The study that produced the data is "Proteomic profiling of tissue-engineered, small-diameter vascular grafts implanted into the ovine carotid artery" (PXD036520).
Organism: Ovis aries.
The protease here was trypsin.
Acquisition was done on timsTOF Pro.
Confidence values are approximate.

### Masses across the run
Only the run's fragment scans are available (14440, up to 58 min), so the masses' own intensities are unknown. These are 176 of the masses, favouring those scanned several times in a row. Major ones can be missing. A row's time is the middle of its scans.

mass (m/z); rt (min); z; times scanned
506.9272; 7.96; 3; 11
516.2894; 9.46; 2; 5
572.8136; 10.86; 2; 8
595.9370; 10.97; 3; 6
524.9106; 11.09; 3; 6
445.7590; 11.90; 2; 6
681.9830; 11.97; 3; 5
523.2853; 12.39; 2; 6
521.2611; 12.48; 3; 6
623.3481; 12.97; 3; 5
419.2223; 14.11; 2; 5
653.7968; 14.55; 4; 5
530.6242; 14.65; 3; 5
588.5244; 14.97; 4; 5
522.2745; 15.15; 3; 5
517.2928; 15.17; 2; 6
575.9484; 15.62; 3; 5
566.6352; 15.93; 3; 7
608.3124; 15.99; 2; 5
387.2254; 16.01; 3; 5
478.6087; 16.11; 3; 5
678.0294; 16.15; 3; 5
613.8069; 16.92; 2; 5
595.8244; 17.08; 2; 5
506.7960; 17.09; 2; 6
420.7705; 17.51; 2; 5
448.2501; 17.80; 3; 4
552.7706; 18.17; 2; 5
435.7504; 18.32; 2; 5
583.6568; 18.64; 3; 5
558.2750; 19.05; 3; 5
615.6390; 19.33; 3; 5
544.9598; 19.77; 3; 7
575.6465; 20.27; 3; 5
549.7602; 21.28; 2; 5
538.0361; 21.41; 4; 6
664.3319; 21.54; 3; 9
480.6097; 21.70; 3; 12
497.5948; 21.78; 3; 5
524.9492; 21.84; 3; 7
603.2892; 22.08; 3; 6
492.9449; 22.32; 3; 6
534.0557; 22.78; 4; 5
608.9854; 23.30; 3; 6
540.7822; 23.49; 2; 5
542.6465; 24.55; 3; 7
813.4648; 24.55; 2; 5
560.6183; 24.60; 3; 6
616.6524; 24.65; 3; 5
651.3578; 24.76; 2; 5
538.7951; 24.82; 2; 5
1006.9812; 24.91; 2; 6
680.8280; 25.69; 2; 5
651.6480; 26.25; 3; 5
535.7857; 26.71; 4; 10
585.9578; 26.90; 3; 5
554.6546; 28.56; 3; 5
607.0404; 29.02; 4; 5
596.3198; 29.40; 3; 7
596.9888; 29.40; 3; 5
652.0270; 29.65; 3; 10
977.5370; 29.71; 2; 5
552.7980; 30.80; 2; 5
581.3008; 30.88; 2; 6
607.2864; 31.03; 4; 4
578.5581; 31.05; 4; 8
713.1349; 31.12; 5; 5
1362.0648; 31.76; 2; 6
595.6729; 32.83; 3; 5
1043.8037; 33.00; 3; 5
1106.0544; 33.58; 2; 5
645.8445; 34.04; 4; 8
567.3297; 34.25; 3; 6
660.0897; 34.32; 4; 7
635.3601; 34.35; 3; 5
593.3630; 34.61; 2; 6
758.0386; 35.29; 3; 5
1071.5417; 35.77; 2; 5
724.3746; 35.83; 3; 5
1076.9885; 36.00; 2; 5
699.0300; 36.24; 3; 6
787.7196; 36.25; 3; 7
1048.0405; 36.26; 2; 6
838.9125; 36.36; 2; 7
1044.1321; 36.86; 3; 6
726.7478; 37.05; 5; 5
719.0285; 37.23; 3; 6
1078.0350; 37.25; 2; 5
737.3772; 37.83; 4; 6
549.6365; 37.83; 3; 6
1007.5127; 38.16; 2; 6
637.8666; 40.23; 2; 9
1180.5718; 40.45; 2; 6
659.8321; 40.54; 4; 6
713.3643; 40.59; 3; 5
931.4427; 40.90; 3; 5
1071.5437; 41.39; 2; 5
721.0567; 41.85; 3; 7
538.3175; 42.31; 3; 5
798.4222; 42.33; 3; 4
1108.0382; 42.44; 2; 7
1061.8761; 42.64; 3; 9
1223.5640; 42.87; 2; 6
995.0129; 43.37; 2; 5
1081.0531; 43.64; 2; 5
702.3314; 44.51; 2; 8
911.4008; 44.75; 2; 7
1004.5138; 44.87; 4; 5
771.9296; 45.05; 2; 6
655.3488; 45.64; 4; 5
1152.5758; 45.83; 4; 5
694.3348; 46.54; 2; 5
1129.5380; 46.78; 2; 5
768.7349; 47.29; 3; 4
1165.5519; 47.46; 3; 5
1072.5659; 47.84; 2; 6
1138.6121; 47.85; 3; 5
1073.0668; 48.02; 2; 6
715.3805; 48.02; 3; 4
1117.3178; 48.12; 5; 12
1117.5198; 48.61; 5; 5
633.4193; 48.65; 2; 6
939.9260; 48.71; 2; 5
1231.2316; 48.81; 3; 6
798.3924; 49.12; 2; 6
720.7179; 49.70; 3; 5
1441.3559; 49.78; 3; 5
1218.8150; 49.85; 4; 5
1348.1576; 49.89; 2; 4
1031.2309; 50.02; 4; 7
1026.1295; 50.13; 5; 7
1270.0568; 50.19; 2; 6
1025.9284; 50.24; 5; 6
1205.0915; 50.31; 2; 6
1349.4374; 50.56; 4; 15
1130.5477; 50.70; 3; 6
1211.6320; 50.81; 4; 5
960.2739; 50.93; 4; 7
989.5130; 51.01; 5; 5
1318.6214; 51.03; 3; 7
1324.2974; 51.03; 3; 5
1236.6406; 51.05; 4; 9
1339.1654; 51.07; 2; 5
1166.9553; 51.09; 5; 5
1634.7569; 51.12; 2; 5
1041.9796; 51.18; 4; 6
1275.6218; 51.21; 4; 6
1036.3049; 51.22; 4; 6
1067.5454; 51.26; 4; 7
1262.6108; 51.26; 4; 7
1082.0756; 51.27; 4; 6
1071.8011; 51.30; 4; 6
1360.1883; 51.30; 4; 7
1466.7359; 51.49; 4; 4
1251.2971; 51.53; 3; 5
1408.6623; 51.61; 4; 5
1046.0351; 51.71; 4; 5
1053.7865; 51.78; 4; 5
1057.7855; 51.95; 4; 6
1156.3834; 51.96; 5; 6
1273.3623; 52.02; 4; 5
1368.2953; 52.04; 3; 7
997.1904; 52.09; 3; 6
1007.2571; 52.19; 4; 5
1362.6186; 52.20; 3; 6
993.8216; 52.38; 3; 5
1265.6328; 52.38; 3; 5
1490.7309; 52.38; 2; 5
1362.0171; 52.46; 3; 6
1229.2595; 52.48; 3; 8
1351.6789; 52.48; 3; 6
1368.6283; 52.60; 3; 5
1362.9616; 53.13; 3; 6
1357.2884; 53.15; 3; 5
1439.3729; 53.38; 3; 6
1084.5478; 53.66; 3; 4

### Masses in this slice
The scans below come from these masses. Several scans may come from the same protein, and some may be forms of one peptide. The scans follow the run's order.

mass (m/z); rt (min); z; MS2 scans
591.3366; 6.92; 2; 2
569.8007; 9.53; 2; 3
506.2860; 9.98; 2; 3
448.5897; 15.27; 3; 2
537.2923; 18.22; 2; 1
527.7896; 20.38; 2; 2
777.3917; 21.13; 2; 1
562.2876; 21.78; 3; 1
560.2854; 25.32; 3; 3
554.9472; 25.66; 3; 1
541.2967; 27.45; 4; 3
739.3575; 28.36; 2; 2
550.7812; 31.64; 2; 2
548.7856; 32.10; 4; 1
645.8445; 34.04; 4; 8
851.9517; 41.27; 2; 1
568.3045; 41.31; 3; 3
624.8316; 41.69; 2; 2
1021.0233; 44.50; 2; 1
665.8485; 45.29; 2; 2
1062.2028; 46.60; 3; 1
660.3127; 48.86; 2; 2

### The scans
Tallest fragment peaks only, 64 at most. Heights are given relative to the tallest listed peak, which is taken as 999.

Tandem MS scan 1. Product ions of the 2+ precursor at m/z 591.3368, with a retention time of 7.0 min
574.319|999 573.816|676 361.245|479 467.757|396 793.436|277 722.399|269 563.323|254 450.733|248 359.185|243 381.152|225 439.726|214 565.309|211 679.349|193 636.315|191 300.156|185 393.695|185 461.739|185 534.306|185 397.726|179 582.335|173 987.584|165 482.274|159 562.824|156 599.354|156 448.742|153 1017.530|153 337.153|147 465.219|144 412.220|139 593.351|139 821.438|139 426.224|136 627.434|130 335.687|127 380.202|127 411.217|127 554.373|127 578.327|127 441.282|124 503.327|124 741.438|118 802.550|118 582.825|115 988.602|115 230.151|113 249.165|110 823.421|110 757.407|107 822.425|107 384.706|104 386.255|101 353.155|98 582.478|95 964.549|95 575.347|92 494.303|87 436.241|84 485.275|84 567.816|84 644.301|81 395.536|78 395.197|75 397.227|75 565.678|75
Assignments: 361.245 -> y3 | 503.327 -> y5 | 987.584 -> y10 | 494.303 -> y10^2+ | 562.824 -> y11^2+ | 381.152 -> b4 | 679.349 -> b7 | 821.438 -> b9 | 411.217 -> b9^2+ | 467.757 -> b10^2+ | 230.151 -> y2-H2O | 1017.530 -> b11-H2O | 353.155 -> a4 | 793.436 -> a9 | 582.335 -> precursor-H2O^2+ | 582.825 -> precursor-NH3^2+
Candidate: GHGEKVAAALTK
Assignment confidence: 0.98
Also possible: none found
From: Hemoglobin subunit alpha-1/2 (P68240) (or a close relative)

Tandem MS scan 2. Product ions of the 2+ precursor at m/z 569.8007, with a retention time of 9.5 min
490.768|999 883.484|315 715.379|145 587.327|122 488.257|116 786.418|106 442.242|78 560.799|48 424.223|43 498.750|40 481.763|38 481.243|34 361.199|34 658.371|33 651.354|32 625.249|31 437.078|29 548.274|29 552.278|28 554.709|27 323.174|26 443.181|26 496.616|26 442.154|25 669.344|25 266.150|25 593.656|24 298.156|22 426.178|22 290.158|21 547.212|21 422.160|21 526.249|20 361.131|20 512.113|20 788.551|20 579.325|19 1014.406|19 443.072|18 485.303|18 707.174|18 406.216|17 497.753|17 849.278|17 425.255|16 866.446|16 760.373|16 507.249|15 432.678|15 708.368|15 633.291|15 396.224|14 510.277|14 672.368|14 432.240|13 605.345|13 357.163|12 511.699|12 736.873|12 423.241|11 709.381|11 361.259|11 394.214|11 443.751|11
Assignments: 488.257 -> y6 | 587.327 -> y7 | 658.371 -> y8 | 715.379 -> y9 | 786.418 -> y10 | 883.484 -> y11 | 442.242 -> y11^2+ | 490.768 -> y12^2+ | 424.223 -> b5 | 481.243 -> b6 | 552.278 -> b7 | 651.354 -> b8 | 708.368 -> b9 | 866.446 -> y11-NH3 | 406.216 -> b5-H2O | 396.224 -> a5 | 560.799 -> precursor-H2O^2+ | 266.150 -> PPA internal | 323.174 -> GPPA internal
Candidate: TGPPAGAVGAAGGR
Assignment confidence: 0.99
Also possible: none found
From: T-complex protein 1 subunit delta (JEQ12_013827, A0A6P3YKL2)

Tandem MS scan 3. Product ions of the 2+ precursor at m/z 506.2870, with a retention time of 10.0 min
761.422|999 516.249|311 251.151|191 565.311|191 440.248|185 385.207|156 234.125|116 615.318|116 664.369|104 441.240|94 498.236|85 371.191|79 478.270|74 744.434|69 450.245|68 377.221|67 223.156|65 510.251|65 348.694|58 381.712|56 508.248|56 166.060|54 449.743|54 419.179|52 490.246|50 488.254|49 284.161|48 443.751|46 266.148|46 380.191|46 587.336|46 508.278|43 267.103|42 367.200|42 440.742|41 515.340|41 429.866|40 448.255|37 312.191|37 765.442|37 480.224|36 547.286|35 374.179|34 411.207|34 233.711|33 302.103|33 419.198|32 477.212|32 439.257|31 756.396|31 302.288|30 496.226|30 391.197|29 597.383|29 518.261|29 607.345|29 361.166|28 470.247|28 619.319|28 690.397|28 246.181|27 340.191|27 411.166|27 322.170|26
Assignments: 246.181 -> y2 | 377.221 -> y3 | 478.270 -> y4 | 664.369 -> y6 | 761.422 -> y7 | 449.743 -> y8^2+ | 251.151 -> b2 | 547.286 -> y5-H2O | 440.742 -> y8-H2O^2+ | 223.156 -> a2 | 266.148 -> PVS-H2O internal | 284.161 -> PVS internal | 385.207 -> PVST internal | 419.198 -> VSTM internal | 516.249 -> PVSTM internal | 615.318 -> PVSTMV internal
Candidate: IHPVSTMVK
Assignment confidence: 0.99
Also possible: none found
From: L-lactate dehydrogenase (JEQ12_014878, A0A6P7DY93)

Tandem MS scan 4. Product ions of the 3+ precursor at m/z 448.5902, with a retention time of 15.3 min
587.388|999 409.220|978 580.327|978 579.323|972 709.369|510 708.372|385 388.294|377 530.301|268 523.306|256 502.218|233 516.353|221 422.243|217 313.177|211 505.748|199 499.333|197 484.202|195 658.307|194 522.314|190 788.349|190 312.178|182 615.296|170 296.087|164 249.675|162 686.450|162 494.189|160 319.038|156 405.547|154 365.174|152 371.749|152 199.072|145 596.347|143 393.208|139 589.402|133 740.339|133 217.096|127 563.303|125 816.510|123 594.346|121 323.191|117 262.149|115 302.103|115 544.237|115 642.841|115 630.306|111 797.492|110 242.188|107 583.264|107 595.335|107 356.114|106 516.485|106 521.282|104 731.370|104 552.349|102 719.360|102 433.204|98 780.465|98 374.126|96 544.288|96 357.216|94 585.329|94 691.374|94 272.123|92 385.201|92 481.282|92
Assignments: 388.294 -> y3 | 516.353 -> y4 | 587.388 -> y5 | 686.450 -> y6 | 594.346 -> y10^2+ | 658.307 -> b5 | 499.333 -> y4-NH3 | 797.492 -> y7-H2O | 521.282 -> y9-H2O^2+ | 585.329 -> y10-H2O^2+ | 740.339 -> b6-NH3 | 502.218 -> KDEE internal
Candidate: (carb)-LKDEEVAQLKK
Assignment confidence: 0.30
Also possible: LK(carb)DEEVAQLKK - 0.10
From: L-lactate dehydrogenase (JEQ12_014878, A0A6P7DY93), if the peptide is right

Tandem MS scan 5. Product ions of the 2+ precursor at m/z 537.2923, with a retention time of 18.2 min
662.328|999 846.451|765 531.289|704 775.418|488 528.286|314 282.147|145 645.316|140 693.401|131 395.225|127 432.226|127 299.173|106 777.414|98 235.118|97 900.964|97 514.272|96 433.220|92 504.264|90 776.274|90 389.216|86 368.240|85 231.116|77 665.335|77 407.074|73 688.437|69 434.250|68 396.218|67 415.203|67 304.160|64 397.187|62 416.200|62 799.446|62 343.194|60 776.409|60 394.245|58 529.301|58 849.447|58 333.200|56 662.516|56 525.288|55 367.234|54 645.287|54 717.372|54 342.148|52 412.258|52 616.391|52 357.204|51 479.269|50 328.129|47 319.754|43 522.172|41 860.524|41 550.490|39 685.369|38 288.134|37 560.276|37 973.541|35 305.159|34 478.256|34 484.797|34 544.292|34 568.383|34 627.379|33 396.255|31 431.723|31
Assignments: 304.160 -> y2 | 432.226 -> y3 | 531.289 -> y4 | 662.328 -> y5 | 775.418 -> y6 | 846.451 -> y7 | 299.173 -> b3 | 412.258 -> b4 | 514.272 -> y4-NH3 | 282.147 -> b3-NH3 | 394.245 -> b4-H2O | 395.225 -> b4-NH3 | 525.288 -> b5-H2O | 528.286 -> precursor-H2O^2+ | 231.116 -> MV internal
Candidate: QVALMVQER
Assignment confidence: 0.99
Also possible: none found
From: Alpha-aminoadipic semialdehyde dehydrogenase (JEQ12_016562, A0A836ACH6)

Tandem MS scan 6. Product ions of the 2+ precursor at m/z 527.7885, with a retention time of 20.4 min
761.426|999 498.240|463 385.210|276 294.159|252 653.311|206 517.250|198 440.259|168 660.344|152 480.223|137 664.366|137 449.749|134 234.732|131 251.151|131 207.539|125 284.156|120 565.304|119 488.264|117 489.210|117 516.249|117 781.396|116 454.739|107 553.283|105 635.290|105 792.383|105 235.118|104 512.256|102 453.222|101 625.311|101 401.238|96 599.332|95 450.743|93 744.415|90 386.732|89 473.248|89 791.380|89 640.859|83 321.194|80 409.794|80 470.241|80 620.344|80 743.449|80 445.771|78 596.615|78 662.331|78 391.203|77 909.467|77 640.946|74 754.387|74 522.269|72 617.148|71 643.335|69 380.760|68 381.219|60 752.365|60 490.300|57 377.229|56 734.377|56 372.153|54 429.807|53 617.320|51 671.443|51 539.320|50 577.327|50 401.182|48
Compared with scan 3, this peptide measures about 43.00 Da heavier. The peaks in common include scan 3's y6, y7 and y8^2+. Moved by the same mass: scan 3's b2 to 294.159.
Assignments: 565.304 -> y5 | 664.366 -> y6 | 761.426 -> y7 | 381.219 -> y7^2+ | 449.749 -> y8^2+ | 294.159 -> b2 | 391.203 -> b3 | 454.739 -> b8^2+ | 660.344 -> b6-H2O | 791.380 -> b7-H2O | 385.210 -> PVST internal | 516.249 -> PVSTM internal
Candidate: (carb)-IHPVSTMVK
Assignment confidence: 0.85
Also possible: none found
From: L-lactate dehydrogenase (JEQ12_014878, A0A6P7DY93)

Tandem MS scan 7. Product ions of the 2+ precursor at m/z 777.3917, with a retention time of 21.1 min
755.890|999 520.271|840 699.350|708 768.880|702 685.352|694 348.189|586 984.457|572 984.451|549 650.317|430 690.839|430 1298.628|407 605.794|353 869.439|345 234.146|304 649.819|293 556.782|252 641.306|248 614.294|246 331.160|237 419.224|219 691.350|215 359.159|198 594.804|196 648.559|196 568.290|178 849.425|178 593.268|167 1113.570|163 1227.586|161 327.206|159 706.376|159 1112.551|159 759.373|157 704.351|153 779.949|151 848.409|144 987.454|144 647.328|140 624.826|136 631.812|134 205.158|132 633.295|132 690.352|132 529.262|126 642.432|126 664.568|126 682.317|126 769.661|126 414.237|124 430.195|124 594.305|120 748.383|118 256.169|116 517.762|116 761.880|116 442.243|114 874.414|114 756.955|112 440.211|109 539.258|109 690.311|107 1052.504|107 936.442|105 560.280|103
Assignments: 234.146 -> y2 | 348.189 -> y3 | 419.224 -> y4 | 520.271 -> y5 | 706.376 -> y7 | 869.439 -> y8 | 984.457 -> y9 | 1112.551 -> y10 | 556.782 -> y10^2+ | 1227.586 -> y11 | 614.294 -> y11^2+ | 1298.628 -> y12 | 649.819 -> y12^2+ | 699.350 -> y13^2+ | 256.169 -> b2 | 327.206 -> b3 | 685.352 -> b6 | 848.409 -> b7 | 517.762 -> b9^2+ | 568.290 -> b10^2+ | 704.351 -> b13^2+ | 331.160 -> y3-NH3 | 605.794 -> y11-NH3^2+ | 641.306 -> y12-NH3^2+ | 690.352 -> y13-H2O^2+ | 690.839 -> y13-NH3^2+ | 594.804 -> b11-H2O^2+ | 768.880 -> precursor-NH3^2+ | 359.159 -> DKD internal | 414.237 -> VADK internal | 430.195 -> ADKD internal | 650.317 -> y12^2+ isotope
Candidate: (carb)-IVADKDYSVTANSK
Assignment confidence: 0.85
Also possible: none found
From: L-lactate dehydrogenase (JEQ12_014878, A0A6P7DY93)

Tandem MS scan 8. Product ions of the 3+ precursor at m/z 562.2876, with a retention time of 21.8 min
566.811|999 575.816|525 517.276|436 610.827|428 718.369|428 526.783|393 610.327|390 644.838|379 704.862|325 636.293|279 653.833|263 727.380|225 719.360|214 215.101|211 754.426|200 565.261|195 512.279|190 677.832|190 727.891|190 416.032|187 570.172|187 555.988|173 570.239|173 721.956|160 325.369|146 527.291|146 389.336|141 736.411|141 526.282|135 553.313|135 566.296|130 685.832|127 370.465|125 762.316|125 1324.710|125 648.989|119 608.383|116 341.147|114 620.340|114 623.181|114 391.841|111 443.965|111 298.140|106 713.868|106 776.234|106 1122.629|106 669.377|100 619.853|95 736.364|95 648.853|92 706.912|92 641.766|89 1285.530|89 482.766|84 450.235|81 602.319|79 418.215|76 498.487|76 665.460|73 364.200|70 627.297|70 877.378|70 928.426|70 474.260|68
Assignments: 736.411 -> b6 | 482.766 -> b8^2+ | 526.282 -> b9^2+ | 575.816 -> b10^2+ | 727.380 -> b13^2+ | 215.101 -> y2-NH3 | 517.276 -> b9-H2O^2+ | 566.811 -> b10-H2O^2+ | 610.327 -> b11-H2O^2+ | 610.827 -> b11-NH3^2+ | 718.369 -> b13-H2O^2+
Candidate: IRISHELDSVSSEVN
Assignment confidence: 0.90
Also possible: none found
From: Osteopontin (SPP1, Q9XSY9)

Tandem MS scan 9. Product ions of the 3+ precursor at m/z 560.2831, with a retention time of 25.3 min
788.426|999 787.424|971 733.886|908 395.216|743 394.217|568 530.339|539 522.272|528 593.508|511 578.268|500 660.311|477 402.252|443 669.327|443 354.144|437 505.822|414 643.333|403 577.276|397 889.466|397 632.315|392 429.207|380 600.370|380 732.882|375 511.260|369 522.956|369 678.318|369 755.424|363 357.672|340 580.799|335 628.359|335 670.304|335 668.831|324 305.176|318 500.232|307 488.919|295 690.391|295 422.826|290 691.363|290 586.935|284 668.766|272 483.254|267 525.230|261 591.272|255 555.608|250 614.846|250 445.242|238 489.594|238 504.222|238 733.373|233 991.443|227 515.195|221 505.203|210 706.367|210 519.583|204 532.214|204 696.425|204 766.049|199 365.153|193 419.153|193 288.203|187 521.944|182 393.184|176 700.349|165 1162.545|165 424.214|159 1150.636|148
Assignments: 288.203 -> y2 | 402.252 -> y3 | 530.339 -> y4 | 787.424 -> y6 | 394.217 -> y6^2+ | 668.831 -> y10^2+ | 732.882 -> y11^2+ | 488.919 -> y11^3+ | 521.944 -> y12^3+ | 660.311 -> y10-NH3^2+ | 511.260 -> b4-H2O | 669.327 -> y10^2+ isotope
Candidate: DVKWDFTPC(cam)KNLR
Assignment confidence: 0.99
Also possible: none found
From: V-type proton ATPase catalytic subunit A (JEQ12_001371, A0A6P7EWC9)

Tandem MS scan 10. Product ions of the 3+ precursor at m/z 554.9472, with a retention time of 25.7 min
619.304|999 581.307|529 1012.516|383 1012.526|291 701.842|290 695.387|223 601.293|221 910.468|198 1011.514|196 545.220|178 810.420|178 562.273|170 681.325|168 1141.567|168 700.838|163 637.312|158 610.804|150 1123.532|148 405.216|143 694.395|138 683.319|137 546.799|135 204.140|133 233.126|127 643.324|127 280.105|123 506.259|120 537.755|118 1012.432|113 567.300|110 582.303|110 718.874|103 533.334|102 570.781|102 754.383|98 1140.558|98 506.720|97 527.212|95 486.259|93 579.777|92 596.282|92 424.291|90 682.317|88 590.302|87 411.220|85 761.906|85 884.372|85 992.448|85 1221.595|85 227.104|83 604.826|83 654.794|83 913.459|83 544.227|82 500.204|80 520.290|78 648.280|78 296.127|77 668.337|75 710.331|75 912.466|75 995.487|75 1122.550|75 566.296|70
Assignments: -
Candidate: unknown

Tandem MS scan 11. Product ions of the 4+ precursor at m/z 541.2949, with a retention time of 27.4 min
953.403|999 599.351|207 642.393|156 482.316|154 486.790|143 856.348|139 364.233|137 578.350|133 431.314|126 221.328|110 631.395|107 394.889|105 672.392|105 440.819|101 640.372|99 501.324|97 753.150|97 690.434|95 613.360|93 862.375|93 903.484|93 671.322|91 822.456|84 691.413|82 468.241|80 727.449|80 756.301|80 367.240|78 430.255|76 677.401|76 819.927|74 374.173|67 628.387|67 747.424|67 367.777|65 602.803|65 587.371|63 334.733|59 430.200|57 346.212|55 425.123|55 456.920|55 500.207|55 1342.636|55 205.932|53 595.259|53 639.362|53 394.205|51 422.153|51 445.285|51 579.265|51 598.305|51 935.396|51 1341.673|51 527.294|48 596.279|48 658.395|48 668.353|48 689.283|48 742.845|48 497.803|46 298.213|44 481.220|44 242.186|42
Assignments: 595.259 -> y4 | 856.348 -> y6 | 953.403 -> y7 | 671.322 -> y10^2+ | 819.927 -> y13^2+ | 935.396 -> y7-H2O | 903.484 -> y15-H2O^2+ | 298.213 -> VVV internal | 346.212 -> VVF internal
Candidate: IQPGKVVVFIKPTC(cam)PYC(cam)R
Assignment confidence: 0.90
Also possible: none found
From: Glutaredoxin-1 (JEQ12_017112, A0A836A4I8)

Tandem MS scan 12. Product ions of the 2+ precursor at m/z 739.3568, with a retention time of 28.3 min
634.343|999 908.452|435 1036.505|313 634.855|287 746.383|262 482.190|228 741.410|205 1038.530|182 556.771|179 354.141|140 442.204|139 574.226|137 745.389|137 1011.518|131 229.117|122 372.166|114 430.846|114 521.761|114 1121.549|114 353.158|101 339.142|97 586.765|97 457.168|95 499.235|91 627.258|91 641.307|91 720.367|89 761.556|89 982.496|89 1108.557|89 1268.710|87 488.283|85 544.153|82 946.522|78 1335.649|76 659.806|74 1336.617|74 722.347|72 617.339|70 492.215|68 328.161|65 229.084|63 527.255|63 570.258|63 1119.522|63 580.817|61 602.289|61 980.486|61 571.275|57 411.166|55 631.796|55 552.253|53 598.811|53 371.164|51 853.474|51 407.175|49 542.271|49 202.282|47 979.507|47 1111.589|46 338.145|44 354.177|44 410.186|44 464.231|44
Assignments: 488.283 -> y4 | 745.389 -> y7 | 908.452 -> y8 | 1036.505 -> y10 | 1335.649 -> y14 | 371.164 -> b4 | 442.204 -> b5 | 499.235 -> b6 | 570.258 -> b7 | 602.289 -> y12-H2O^2+ | 659.806 -> y14-NH3^2+ | 353.158 -> b4-H2O | 354.141 -> b4-NH3 | 482.190 -> b6-NH3 | 552.253 -> b7-H2O | 542.271 -> a7
Candidate: (carb)-VGGNAGAYGAEALER
Assignment confidence: 0.70
Also possible: none found
From: Hemoglobin subunit alpha-1/2 (P68240) (or a close relative), if the peptide is right

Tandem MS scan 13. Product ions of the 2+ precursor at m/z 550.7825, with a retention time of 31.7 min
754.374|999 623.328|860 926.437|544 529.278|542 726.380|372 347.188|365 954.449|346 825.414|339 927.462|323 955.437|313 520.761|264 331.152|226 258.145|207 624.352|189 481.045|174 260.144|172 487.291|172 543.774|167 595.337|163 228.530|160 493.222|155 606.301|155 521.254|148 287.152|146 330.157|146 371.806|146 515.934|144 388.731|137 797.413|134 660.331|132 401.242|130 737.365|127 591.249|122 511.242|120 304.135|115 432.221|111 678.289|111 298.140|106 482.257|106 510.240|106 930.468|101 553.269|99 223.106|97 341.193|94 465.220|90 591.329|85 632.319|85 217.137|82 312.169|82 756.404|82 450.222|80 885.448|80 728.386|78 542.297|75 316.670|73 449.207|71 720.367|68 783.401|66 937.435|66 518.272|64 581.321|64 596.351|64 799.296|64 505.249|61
Assignments: 347.188 -> b2 | 510.240 -> b3 | 623.328 -> b4 | 312.169 -> b4^2+ | 754.374 -> b5 | 825.414 -> b6 | 954.449 -> b7 | 258.145 -> y2-H2O | 287.152 -> y5-H2O^2+ | 737.365 -> y6-NH3 | 330.157 -> b2-NH3 | 493.222 -> b3-NH3 | 606.301 -> b4-NH3 | 937.435 -> b7-NH3 | 482.257 -> a3 | 595.337 -> a4 | 726.380 -> a5 | 797.413 -> a6
Candidate: (carb)-FRYLMAEK
Assignment confidence: 0.75
Also possible: none found
From: L-lactate dehydrogenase (JEQ12_014878, A0A6P7DY93), if the peptide is right

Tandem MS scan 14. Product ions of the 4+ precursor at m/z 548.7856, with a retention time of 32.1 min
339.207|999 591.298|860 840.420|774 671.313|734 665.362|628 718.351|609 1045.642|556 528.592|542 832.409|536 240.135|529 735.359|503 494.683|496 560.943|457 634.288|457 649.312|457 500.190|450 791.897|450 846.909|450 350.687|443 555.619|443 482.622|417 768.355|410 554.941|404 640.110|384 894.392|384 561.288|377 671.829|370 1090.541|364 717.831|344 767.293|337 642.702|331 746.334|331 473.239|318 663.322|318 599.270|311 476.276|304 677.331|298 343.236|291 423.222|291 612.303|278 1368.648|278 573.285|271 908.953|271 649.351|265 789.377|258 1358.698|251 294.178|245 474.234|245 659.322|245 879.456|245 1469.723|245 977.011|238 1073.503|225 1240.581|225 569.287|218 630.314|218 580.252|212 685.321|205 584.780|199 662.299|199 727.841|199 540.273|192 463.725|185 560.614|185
Assignments: 591.298 -> y5 | 240.135 -> b5^2+ | 573.285 -> y5-H2O | 630.314 -> y6-H2O | 768.355 -> y7-NH3
Candidate: GRPAPEVKWTREHGESLDK
Assignment confidence: 0.30
Also possible: none found
From: Coiled-coil domain-containing protein 141 (JEQ12_009473, A0A836ALZ7), if the peptide is right

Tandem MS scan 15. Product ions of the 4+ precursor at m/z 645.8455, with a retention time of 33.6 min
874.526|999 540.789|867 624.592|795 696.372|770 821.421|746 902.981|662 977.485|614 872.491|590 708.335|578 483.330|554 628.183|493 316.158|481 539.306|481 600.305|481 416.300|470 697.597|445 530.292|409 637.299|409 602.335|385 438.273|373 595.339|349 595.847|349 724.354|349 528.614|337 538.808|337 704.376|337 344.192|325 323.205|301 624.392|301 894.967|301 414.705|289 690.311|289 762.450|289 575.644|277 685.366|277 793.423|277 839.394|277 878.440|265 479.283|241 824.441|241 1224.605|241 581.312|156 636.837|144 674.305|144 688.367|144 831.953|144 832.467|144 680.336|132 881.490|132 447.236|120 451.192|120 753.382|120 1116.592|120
Assignments: 416.300 -> y3 | 624.392 -> y5 | 874.526 -> y7 | 538.808 -> y9^2+ | 595.339 -> y10^2+ | 696.372 -> y12^2+ | 831.953 -> y15^2+ | 708.335 -> b7 | 821.421 -> b8 | 530.292 -> y9-NH3^2+ | 690.311 -> b7-H2O | 680.336 -> a7 | 793.423 -> a8
Candidate: AVGHLDDLPGTLSDLSDLHAHKLR
Assignment confidence: 0.90
Also possible: none found
From: Hemoglobin subunit alpha-1/2 (P68240) (or a close relative)

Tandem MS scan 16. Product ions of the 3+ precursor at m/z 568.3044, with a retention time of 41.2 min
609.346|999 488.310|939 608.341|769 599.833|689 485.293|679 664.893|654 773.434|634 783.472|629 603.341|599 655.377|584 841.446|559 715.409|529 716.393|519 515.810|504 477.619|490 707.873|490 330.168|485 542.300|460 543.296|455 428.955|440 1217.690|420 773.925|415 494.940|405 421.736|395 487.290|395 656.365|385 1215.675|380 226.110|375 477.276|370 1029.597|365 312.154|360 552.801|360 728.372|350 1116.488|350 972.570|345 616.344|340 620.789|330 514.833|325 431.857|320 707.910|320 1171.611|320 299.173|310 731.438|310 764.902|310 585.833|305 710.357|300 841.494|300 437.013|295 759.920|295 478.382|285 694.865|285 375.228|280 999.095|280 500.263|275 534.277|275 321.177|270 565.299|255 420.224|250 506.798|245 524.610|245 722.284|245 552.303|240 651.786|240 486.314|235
Assignments: 375.228 -> y3 | 488.310 -> y4 | 603.341 -> y5 | 731.438 -> y6 | 972.570 -> y8 | 1029.597 -> y9 | 1215.675 -> y10 | 608.341 -> y10^2+ | 664.893 -> y11^2+ | 715.409 -> y12^2+ | 477.276 -> y12^3+ | 841.494 -> y7-H2O | 421.736 -> y7-NH3^2+ | 599.833 -> y10-NH3^2+ | 656.365 -> y11-NH3^2+ | 299.173 -> GIQ internal | 330.168 -> DTL internal
Candidate: SADTLWGIQKDLKDL
Assignment confidence: 0.99
Also possible: none found
From: L-lactate dehydrogenase (JEQ12_014878, A0A6P7DY93)

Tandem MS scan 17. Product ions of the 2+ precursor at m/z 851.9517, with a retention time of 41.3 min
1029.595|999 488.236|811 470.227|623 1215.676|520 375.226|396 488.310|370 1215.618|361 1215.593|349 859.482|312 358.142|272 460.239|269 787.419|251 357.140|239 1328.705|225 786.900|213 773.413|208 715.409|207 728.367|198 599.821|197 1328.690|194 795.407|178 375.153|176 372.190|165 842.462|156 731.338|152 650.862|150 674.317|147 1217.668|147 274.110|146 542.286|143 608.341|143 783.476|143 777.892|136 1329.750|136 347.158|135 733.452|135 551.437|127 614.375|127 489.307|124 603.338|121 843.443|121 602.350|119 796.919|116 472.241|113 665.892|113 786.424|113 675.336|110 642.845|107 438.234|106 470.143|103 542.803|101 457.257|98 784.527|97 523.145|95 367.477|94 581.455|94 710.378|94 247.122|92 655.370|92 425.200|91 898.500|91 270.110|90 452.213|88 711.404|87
The same neutral mass as scan 16, in a different charge state and at about the same time. Recurring here: scan 16's y3, y4, y5, y9, y10, y10^2+ and y12^2+.
Assignments: 375.226 -> y3 | 488.310 -> y4 | 603.338 -> y5 | 1029.595 -> y9 | 1215.676 -> y10 | 608.341 -> y10^2+ | 715.409 -> y12^2+ | 375.153 -> b4 | 488.236 -> b5 | 674.317 -> b6 | 731.338 -> b7 | 1215.593 -> b11 | 1328.690 -> b12 | 842.462 -> y7-NH3 | 357.140 -> b4-H2O | 470.227 -> b5-H2O | 777.892 -> b14-NH3^2+ | 347.158 -> a4 | 460.239 -> a5 | 843.443 -> precursor-NH3^2+ | 372.190 -> QKD internal | 472.241 -> DLKD internal
Candidate: SADTLWGIQKDLKDL
Assignment confidence: 0.99
Also possible: none found
From: L-lactate dehydrogenase (JEQ12_014878, A0A6P7DY93)

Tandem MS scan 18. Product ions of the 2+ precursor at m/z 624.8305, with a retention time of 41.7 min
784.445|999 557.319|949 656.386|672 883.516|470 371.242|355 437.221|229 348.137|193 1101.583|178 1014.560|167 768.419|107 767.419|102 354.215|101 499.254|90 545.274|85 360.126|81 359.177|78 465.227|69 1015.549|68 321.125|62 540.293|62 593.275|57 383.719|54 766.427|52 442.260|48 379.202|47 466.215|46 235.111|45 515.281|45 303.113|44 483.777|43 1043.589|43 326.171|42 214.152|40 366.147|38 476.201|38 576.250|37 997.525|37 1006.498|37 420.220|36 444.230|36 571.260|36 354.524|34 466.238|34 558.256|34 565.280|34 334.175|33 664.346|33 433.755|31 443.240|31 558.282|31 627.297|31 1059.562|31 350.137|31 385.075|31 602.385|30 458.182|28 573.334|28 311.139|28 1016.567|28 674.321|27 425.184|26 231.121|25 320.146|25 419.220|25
Assignments: 371.242 -> y3 | 557.319 -> y4 | 656.386 -> y5 | 784.445 -> y6 | 883.516 -> y7 | 442.260 -> y7^2+ | 1014.560 -> y8 | 1101.583 -> y9 | 235.111 -> b2 | 366.147 -> b3 | 593.275 -> b5 | 354.215 -> y3-NH3 | 540.293 -> y4-NH3 | 767.419 -> y6-NH3 | 433.755 -> y7-NH3^2+ | 997.525 -> y8-NH3 | 348.137 -> b3-H2O | 576.250 -> b5-NH3 | 674.321 -> b6-H2O | 565.280 -> a5 | 359.177 -> MVQ internal
Candidate: FSMVQVWPVR
Assignment confidence: 0.99
Also possible: none found
From: V-type proton ATPase catalytic subunit A (JEQ12_001371, A0A6P7EWC9)

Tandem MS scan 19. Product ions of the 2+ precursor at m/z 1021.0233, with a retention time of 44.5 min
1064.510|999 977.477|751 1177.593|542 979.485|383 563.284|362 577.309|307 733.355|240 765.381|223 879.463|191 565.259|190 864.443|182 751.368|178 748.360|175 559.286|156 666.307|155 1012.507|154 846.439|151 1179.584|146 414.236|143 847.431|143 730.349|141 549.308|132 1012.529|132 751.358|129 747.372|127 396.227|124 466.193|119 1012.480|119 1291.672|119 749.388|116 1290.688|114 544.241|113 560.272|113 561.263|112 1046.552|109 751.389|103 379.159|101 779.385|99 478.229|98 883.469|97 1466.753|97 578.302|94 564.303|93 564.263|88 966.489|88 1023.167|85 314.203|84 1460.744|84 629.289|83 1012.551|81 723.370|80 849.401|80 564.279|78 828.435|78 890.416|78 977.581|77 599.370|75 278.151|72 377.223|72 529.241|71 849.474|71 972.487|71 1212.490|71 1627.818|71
Assignments: 278.151 -> y2 | 377.223 -> y3 | 563.284 -> y5 | 749.388 -> y7 | 977.477 -> y9 | 1064.510 -> y10 | 1177.593 -> y11 | 1290.688 -> y12 | 1627.818 -> y15 | 414.236 -> b4 | 577.309 -> b5 | 751.358 -> b7 | 864.443 -> b8 | 396.227 -> b4-H2O | 559.286 -> b5-H2O | 560.272 -> b5-NH3 | 733.355 -> b7-H2O | 846.439 -> b8-H2O | 847.431 -> b8-NH3 | 1046.552 -> b10-H2O | 1460.744 -> b14-H2O | 723.370 -> a7 | 1012.507 -> precursor-NH3^2+ | 379.159 -> SQY internal | 466.193 -> SQYS internal | 478.229 -> VSQY internal
Candidate: VVSQYSSLLSPMSVDAVMK
Assignment confidence: 0.99
Also possible: none found
From: T-complex protein 1 subunit delta (JEQ12_013827, A0A6P3YKL2)

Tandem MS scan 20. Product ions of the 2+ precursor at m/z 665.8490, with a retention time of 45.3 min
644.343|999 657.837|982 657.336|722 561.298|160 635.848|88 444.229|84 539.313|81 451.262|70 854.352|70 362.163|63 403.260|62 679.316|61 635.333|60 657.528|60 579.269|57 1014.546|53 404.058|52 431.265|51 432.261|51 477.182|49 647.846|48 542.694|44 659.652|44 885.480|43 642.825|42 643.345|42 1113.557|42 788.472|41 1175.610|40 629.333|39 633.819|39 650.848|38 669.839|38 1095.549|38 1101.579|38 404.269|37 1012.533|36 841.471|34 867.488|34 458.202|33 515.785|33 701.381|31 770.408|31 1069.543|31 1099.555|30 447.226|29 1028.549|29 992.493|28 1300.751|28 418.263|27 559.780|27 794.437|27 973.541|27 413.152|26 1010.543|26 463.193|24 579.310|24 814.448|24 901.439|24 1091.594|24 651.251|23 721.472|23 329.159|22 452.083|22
Assignments: 432.261 -> y4 | 561.298 -> y5 | 451.262 -> y8^2+ | 515.785 -> y9^2+ | 1101.579 -> y10 | 770.408 -> b6 | 1012.533 -> b8 | 1099.555 -> b9 | 657.336 -> precursor-NH3^2+ | 657.837 -> precursor-NH3^2+ isotope
Candidate: (carb)-WAEALREISGR
Assignment confidence: 0.65
Also possible: none found
From: V-type proton ATPase catalytic subunit A (JEQ12_001371, A0A6P7EWC9), if the peptide is right

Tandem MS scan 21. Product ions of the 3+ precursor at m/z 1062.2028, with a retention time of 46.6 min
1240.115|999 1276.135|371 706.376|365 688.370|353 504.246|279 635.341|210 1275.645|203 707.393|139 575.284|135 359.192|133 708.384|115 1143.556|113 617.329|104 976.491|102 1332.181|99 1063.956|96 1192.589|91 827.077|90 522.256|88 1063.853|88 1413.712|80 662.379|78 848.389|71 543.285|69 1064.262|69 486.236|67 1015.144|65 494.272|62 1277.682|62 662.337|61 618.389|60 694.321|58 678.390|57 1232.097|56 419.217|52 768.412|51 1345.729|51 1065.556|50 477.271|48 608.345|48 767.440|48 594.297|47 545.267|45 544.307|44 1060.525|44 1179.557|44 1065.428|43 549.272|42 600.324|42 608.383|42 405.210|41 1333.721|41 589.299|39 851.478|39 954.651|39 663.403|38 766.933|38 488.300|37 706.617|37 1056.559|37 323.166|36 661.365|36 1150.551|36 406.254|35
Assignments: 766.933 -> y13^2+ | 1240.115 -> y22^2+ | 1275.645 -> y23^2+ | 1332.181 -> y24^2+ | 1413.712 -> y25^2+ | 976.491 -> y26^3+ | 359.192 -> b4 | 522.256 -> b5 | 635.341 -> b6 | 706.376 -> b7 | 708.384 -> y12-H2O^2+ | 504.246 -> b5-H2O | 617.329 -> b6-H2O | 688.370 -> b7-H2O | 477.271 -> VTYI internal | 767.440 -> y13^2+ isotope
Candidate: GTVTYIAPPGNYDTSDVVLELEFEGIKEK
Assignment confidence: 0.60
Also possible: none found
From: V-type proton ATPase catalytic subunit A (JEQ12_001371, A0A6P7EWC9), if the peptide is right

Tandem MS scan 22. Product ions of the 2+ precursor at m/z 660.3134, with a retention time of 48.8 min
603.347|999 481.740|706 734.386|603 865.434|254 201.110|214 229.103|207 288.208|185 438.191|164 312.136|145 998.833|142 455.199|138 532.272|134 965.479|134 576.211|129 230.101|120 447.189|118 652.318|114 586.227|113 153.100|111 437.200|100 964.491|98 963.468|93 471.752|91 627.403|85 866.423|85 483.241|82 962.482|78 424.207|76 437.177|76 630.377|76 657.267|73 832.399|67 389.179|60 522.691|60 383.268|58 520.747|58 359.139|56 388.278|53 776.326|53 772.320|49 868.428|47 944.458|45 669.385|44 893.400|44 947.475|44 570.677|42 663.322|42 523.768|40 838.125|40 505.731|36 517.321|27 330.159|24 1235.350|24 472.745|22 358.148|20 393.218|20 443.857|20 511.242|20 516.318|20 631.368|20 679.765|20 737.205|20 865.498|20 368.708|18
Assignments: 288.208 -> y2 | 516.318 -> y4 | 603.347 -> y5 | 734.386 -> y6 | 865.434 -> y7 | 962.482 -> y8 | 481.740 -> y8^2+ | 532.272 -> y9^2+ | 358.148 -> b3 | 455.199 -> b4 | 586.227 -> b5 | 424.207 -> y7-H2O^2+ | 944.458 -> y8-H2O | 472.745 -> y8-H2O^2+ | 437.177 -> b4-H2O | 229.103 -> a2
Candidate: C(pyrocam)LTPMMSEVIR
Assignment confidence: 0.75
Also possible: none found
From: Trifunctional enzyme subunit alpha, mitochondrial (HADHA, B6UV59), if the peptide is right

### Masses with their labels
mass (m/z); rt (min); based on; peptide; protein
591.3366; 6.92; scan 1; GHGEKVAAALTK; Hemoglobin subunit alpha-1/2 (P68240) (or a close relative)
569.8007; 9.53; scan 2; TGPPAGAVGAAGGR; T-complex protein 1 subunit delta (A0A6P3YKL2)
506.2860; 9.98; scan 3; IHPVSTMVK; L-lactate dehydrogenase (A0A6P7DY93)
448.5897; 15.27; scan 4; (carb)-LKDEEVAQLKK (only a guess); L-lactate dehydrogenase (A0A6P7DY93), if the peptide is right
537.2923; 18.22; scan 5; QVALMVQER; Alpha-aminoadipic semialdehyde dehydrogenase (A0A836ACH6)
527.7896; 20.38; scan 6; (carb)-IHPVSTMVK; L-lactate dehydrogenase (A0A6P7DY93)
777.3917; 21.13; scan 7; (carb)-IVADKDYSVTANSK; L-lactate dehydrogenase (A0A6P7DY93)
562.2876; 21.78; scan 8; IRISHELDSVSSEVN; SPP1
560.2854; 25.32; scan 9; DVKWDFTPC(cam)KNLR; V-type proton ATPase catalytic subunit A (A0A6P7EWC9)
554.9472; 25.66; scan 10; no label; -
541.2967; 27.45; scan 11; IQPGKVVVFIKPTC(cam)PYC(cam)R; Glutaredoxin-1 (A0A836A4I8)
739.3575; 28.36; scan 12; (carb)-VGGNAGAYGAEALER (uncertain); Hemoglobin subunit alpha-1/2 (P68240) (or a close relative), if the peptide is right
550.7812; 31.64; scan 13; (carb)-FRYLMAEK (uncertain); L-lactate dehydrogenase (A0A6P7DY93), if the peptide is right
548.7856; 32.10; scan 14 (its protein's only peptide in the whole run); GRPAPEVKWTREHGESLDK (only a guess); Coiled-coil domain-containing protein 141 (A0A836ALZ7), if the peptide is right (rests on one peptide)
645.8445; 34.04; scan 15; AVGHLDDLPGTLSDLSDLHAHKLR; Hemoglobin subunit alpha-1/2 (P68240) (or a close relative)
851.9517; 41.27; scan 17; SADTLWGIQKDLKDL; L-lactate dehydrogenase (A0A6P7DY93)
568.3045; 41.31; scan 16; SADTLWGIQKDLKDL; L-lactate dehydrogenase (A0A6P7DY93)
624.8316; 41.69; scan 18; FSMVQVWPVR; V-type proton ATPase catalytic subunit A (A0A6P7EWC9)
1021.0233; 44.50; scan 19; VVSQYSSLLSPMSVDAVMK; T-complex protein 1 subunit delta (A0A6P3YKL2)
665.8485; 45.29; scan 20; (carb)-WAEALREISGR (uncertain); V-type proton ATPase catalytic subunit A (A0A6P7EWC9), if the peptide is right
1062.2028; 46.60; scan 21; GTVTYIAPPGNYDTSDVVLELEFEGIKEK (uncertain); V-type proton ATPase catalytic subunit A (A0A6P7EWC9), if the peptide is right
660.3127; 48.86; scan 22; C(pyrocam)LTPMMSEVIR (uncertain); HADHA, if the peptide is right

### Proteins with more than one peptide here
- Scans 1 and 15: 2 peptides of Hemoglobin subunit alpha-1/2 (P68240). These scans cover residues 58-93 of its 142 residues. Scan 12 may belong here too.
- Scans 2 and 19: 2 peptides of T-complex protein 1 subunit delta (JEQ12_013827, A0A6P3YKL2). These scans cover residues 9-22 and 178-196 of its 542 residues.
- Scans 3, 6, 7, 16 and 17: 3 peptides of L-lactate dehydrogenase (JEQ12_014878, A0A6P7DY93). These scans cover residues 78-91, 271-279 and 320-334 of its 334 residues. Scans 4 and 13 may belong here too.
- Scans 9 and 18: 2 peptides of V-type proton ATPase catalytic subunit A (JEQ12_001371, A0A6P7EWC9). These scans cover residues 131-143 and 204-213 of its 618 residues. Scans 20 and 21 may belong here too.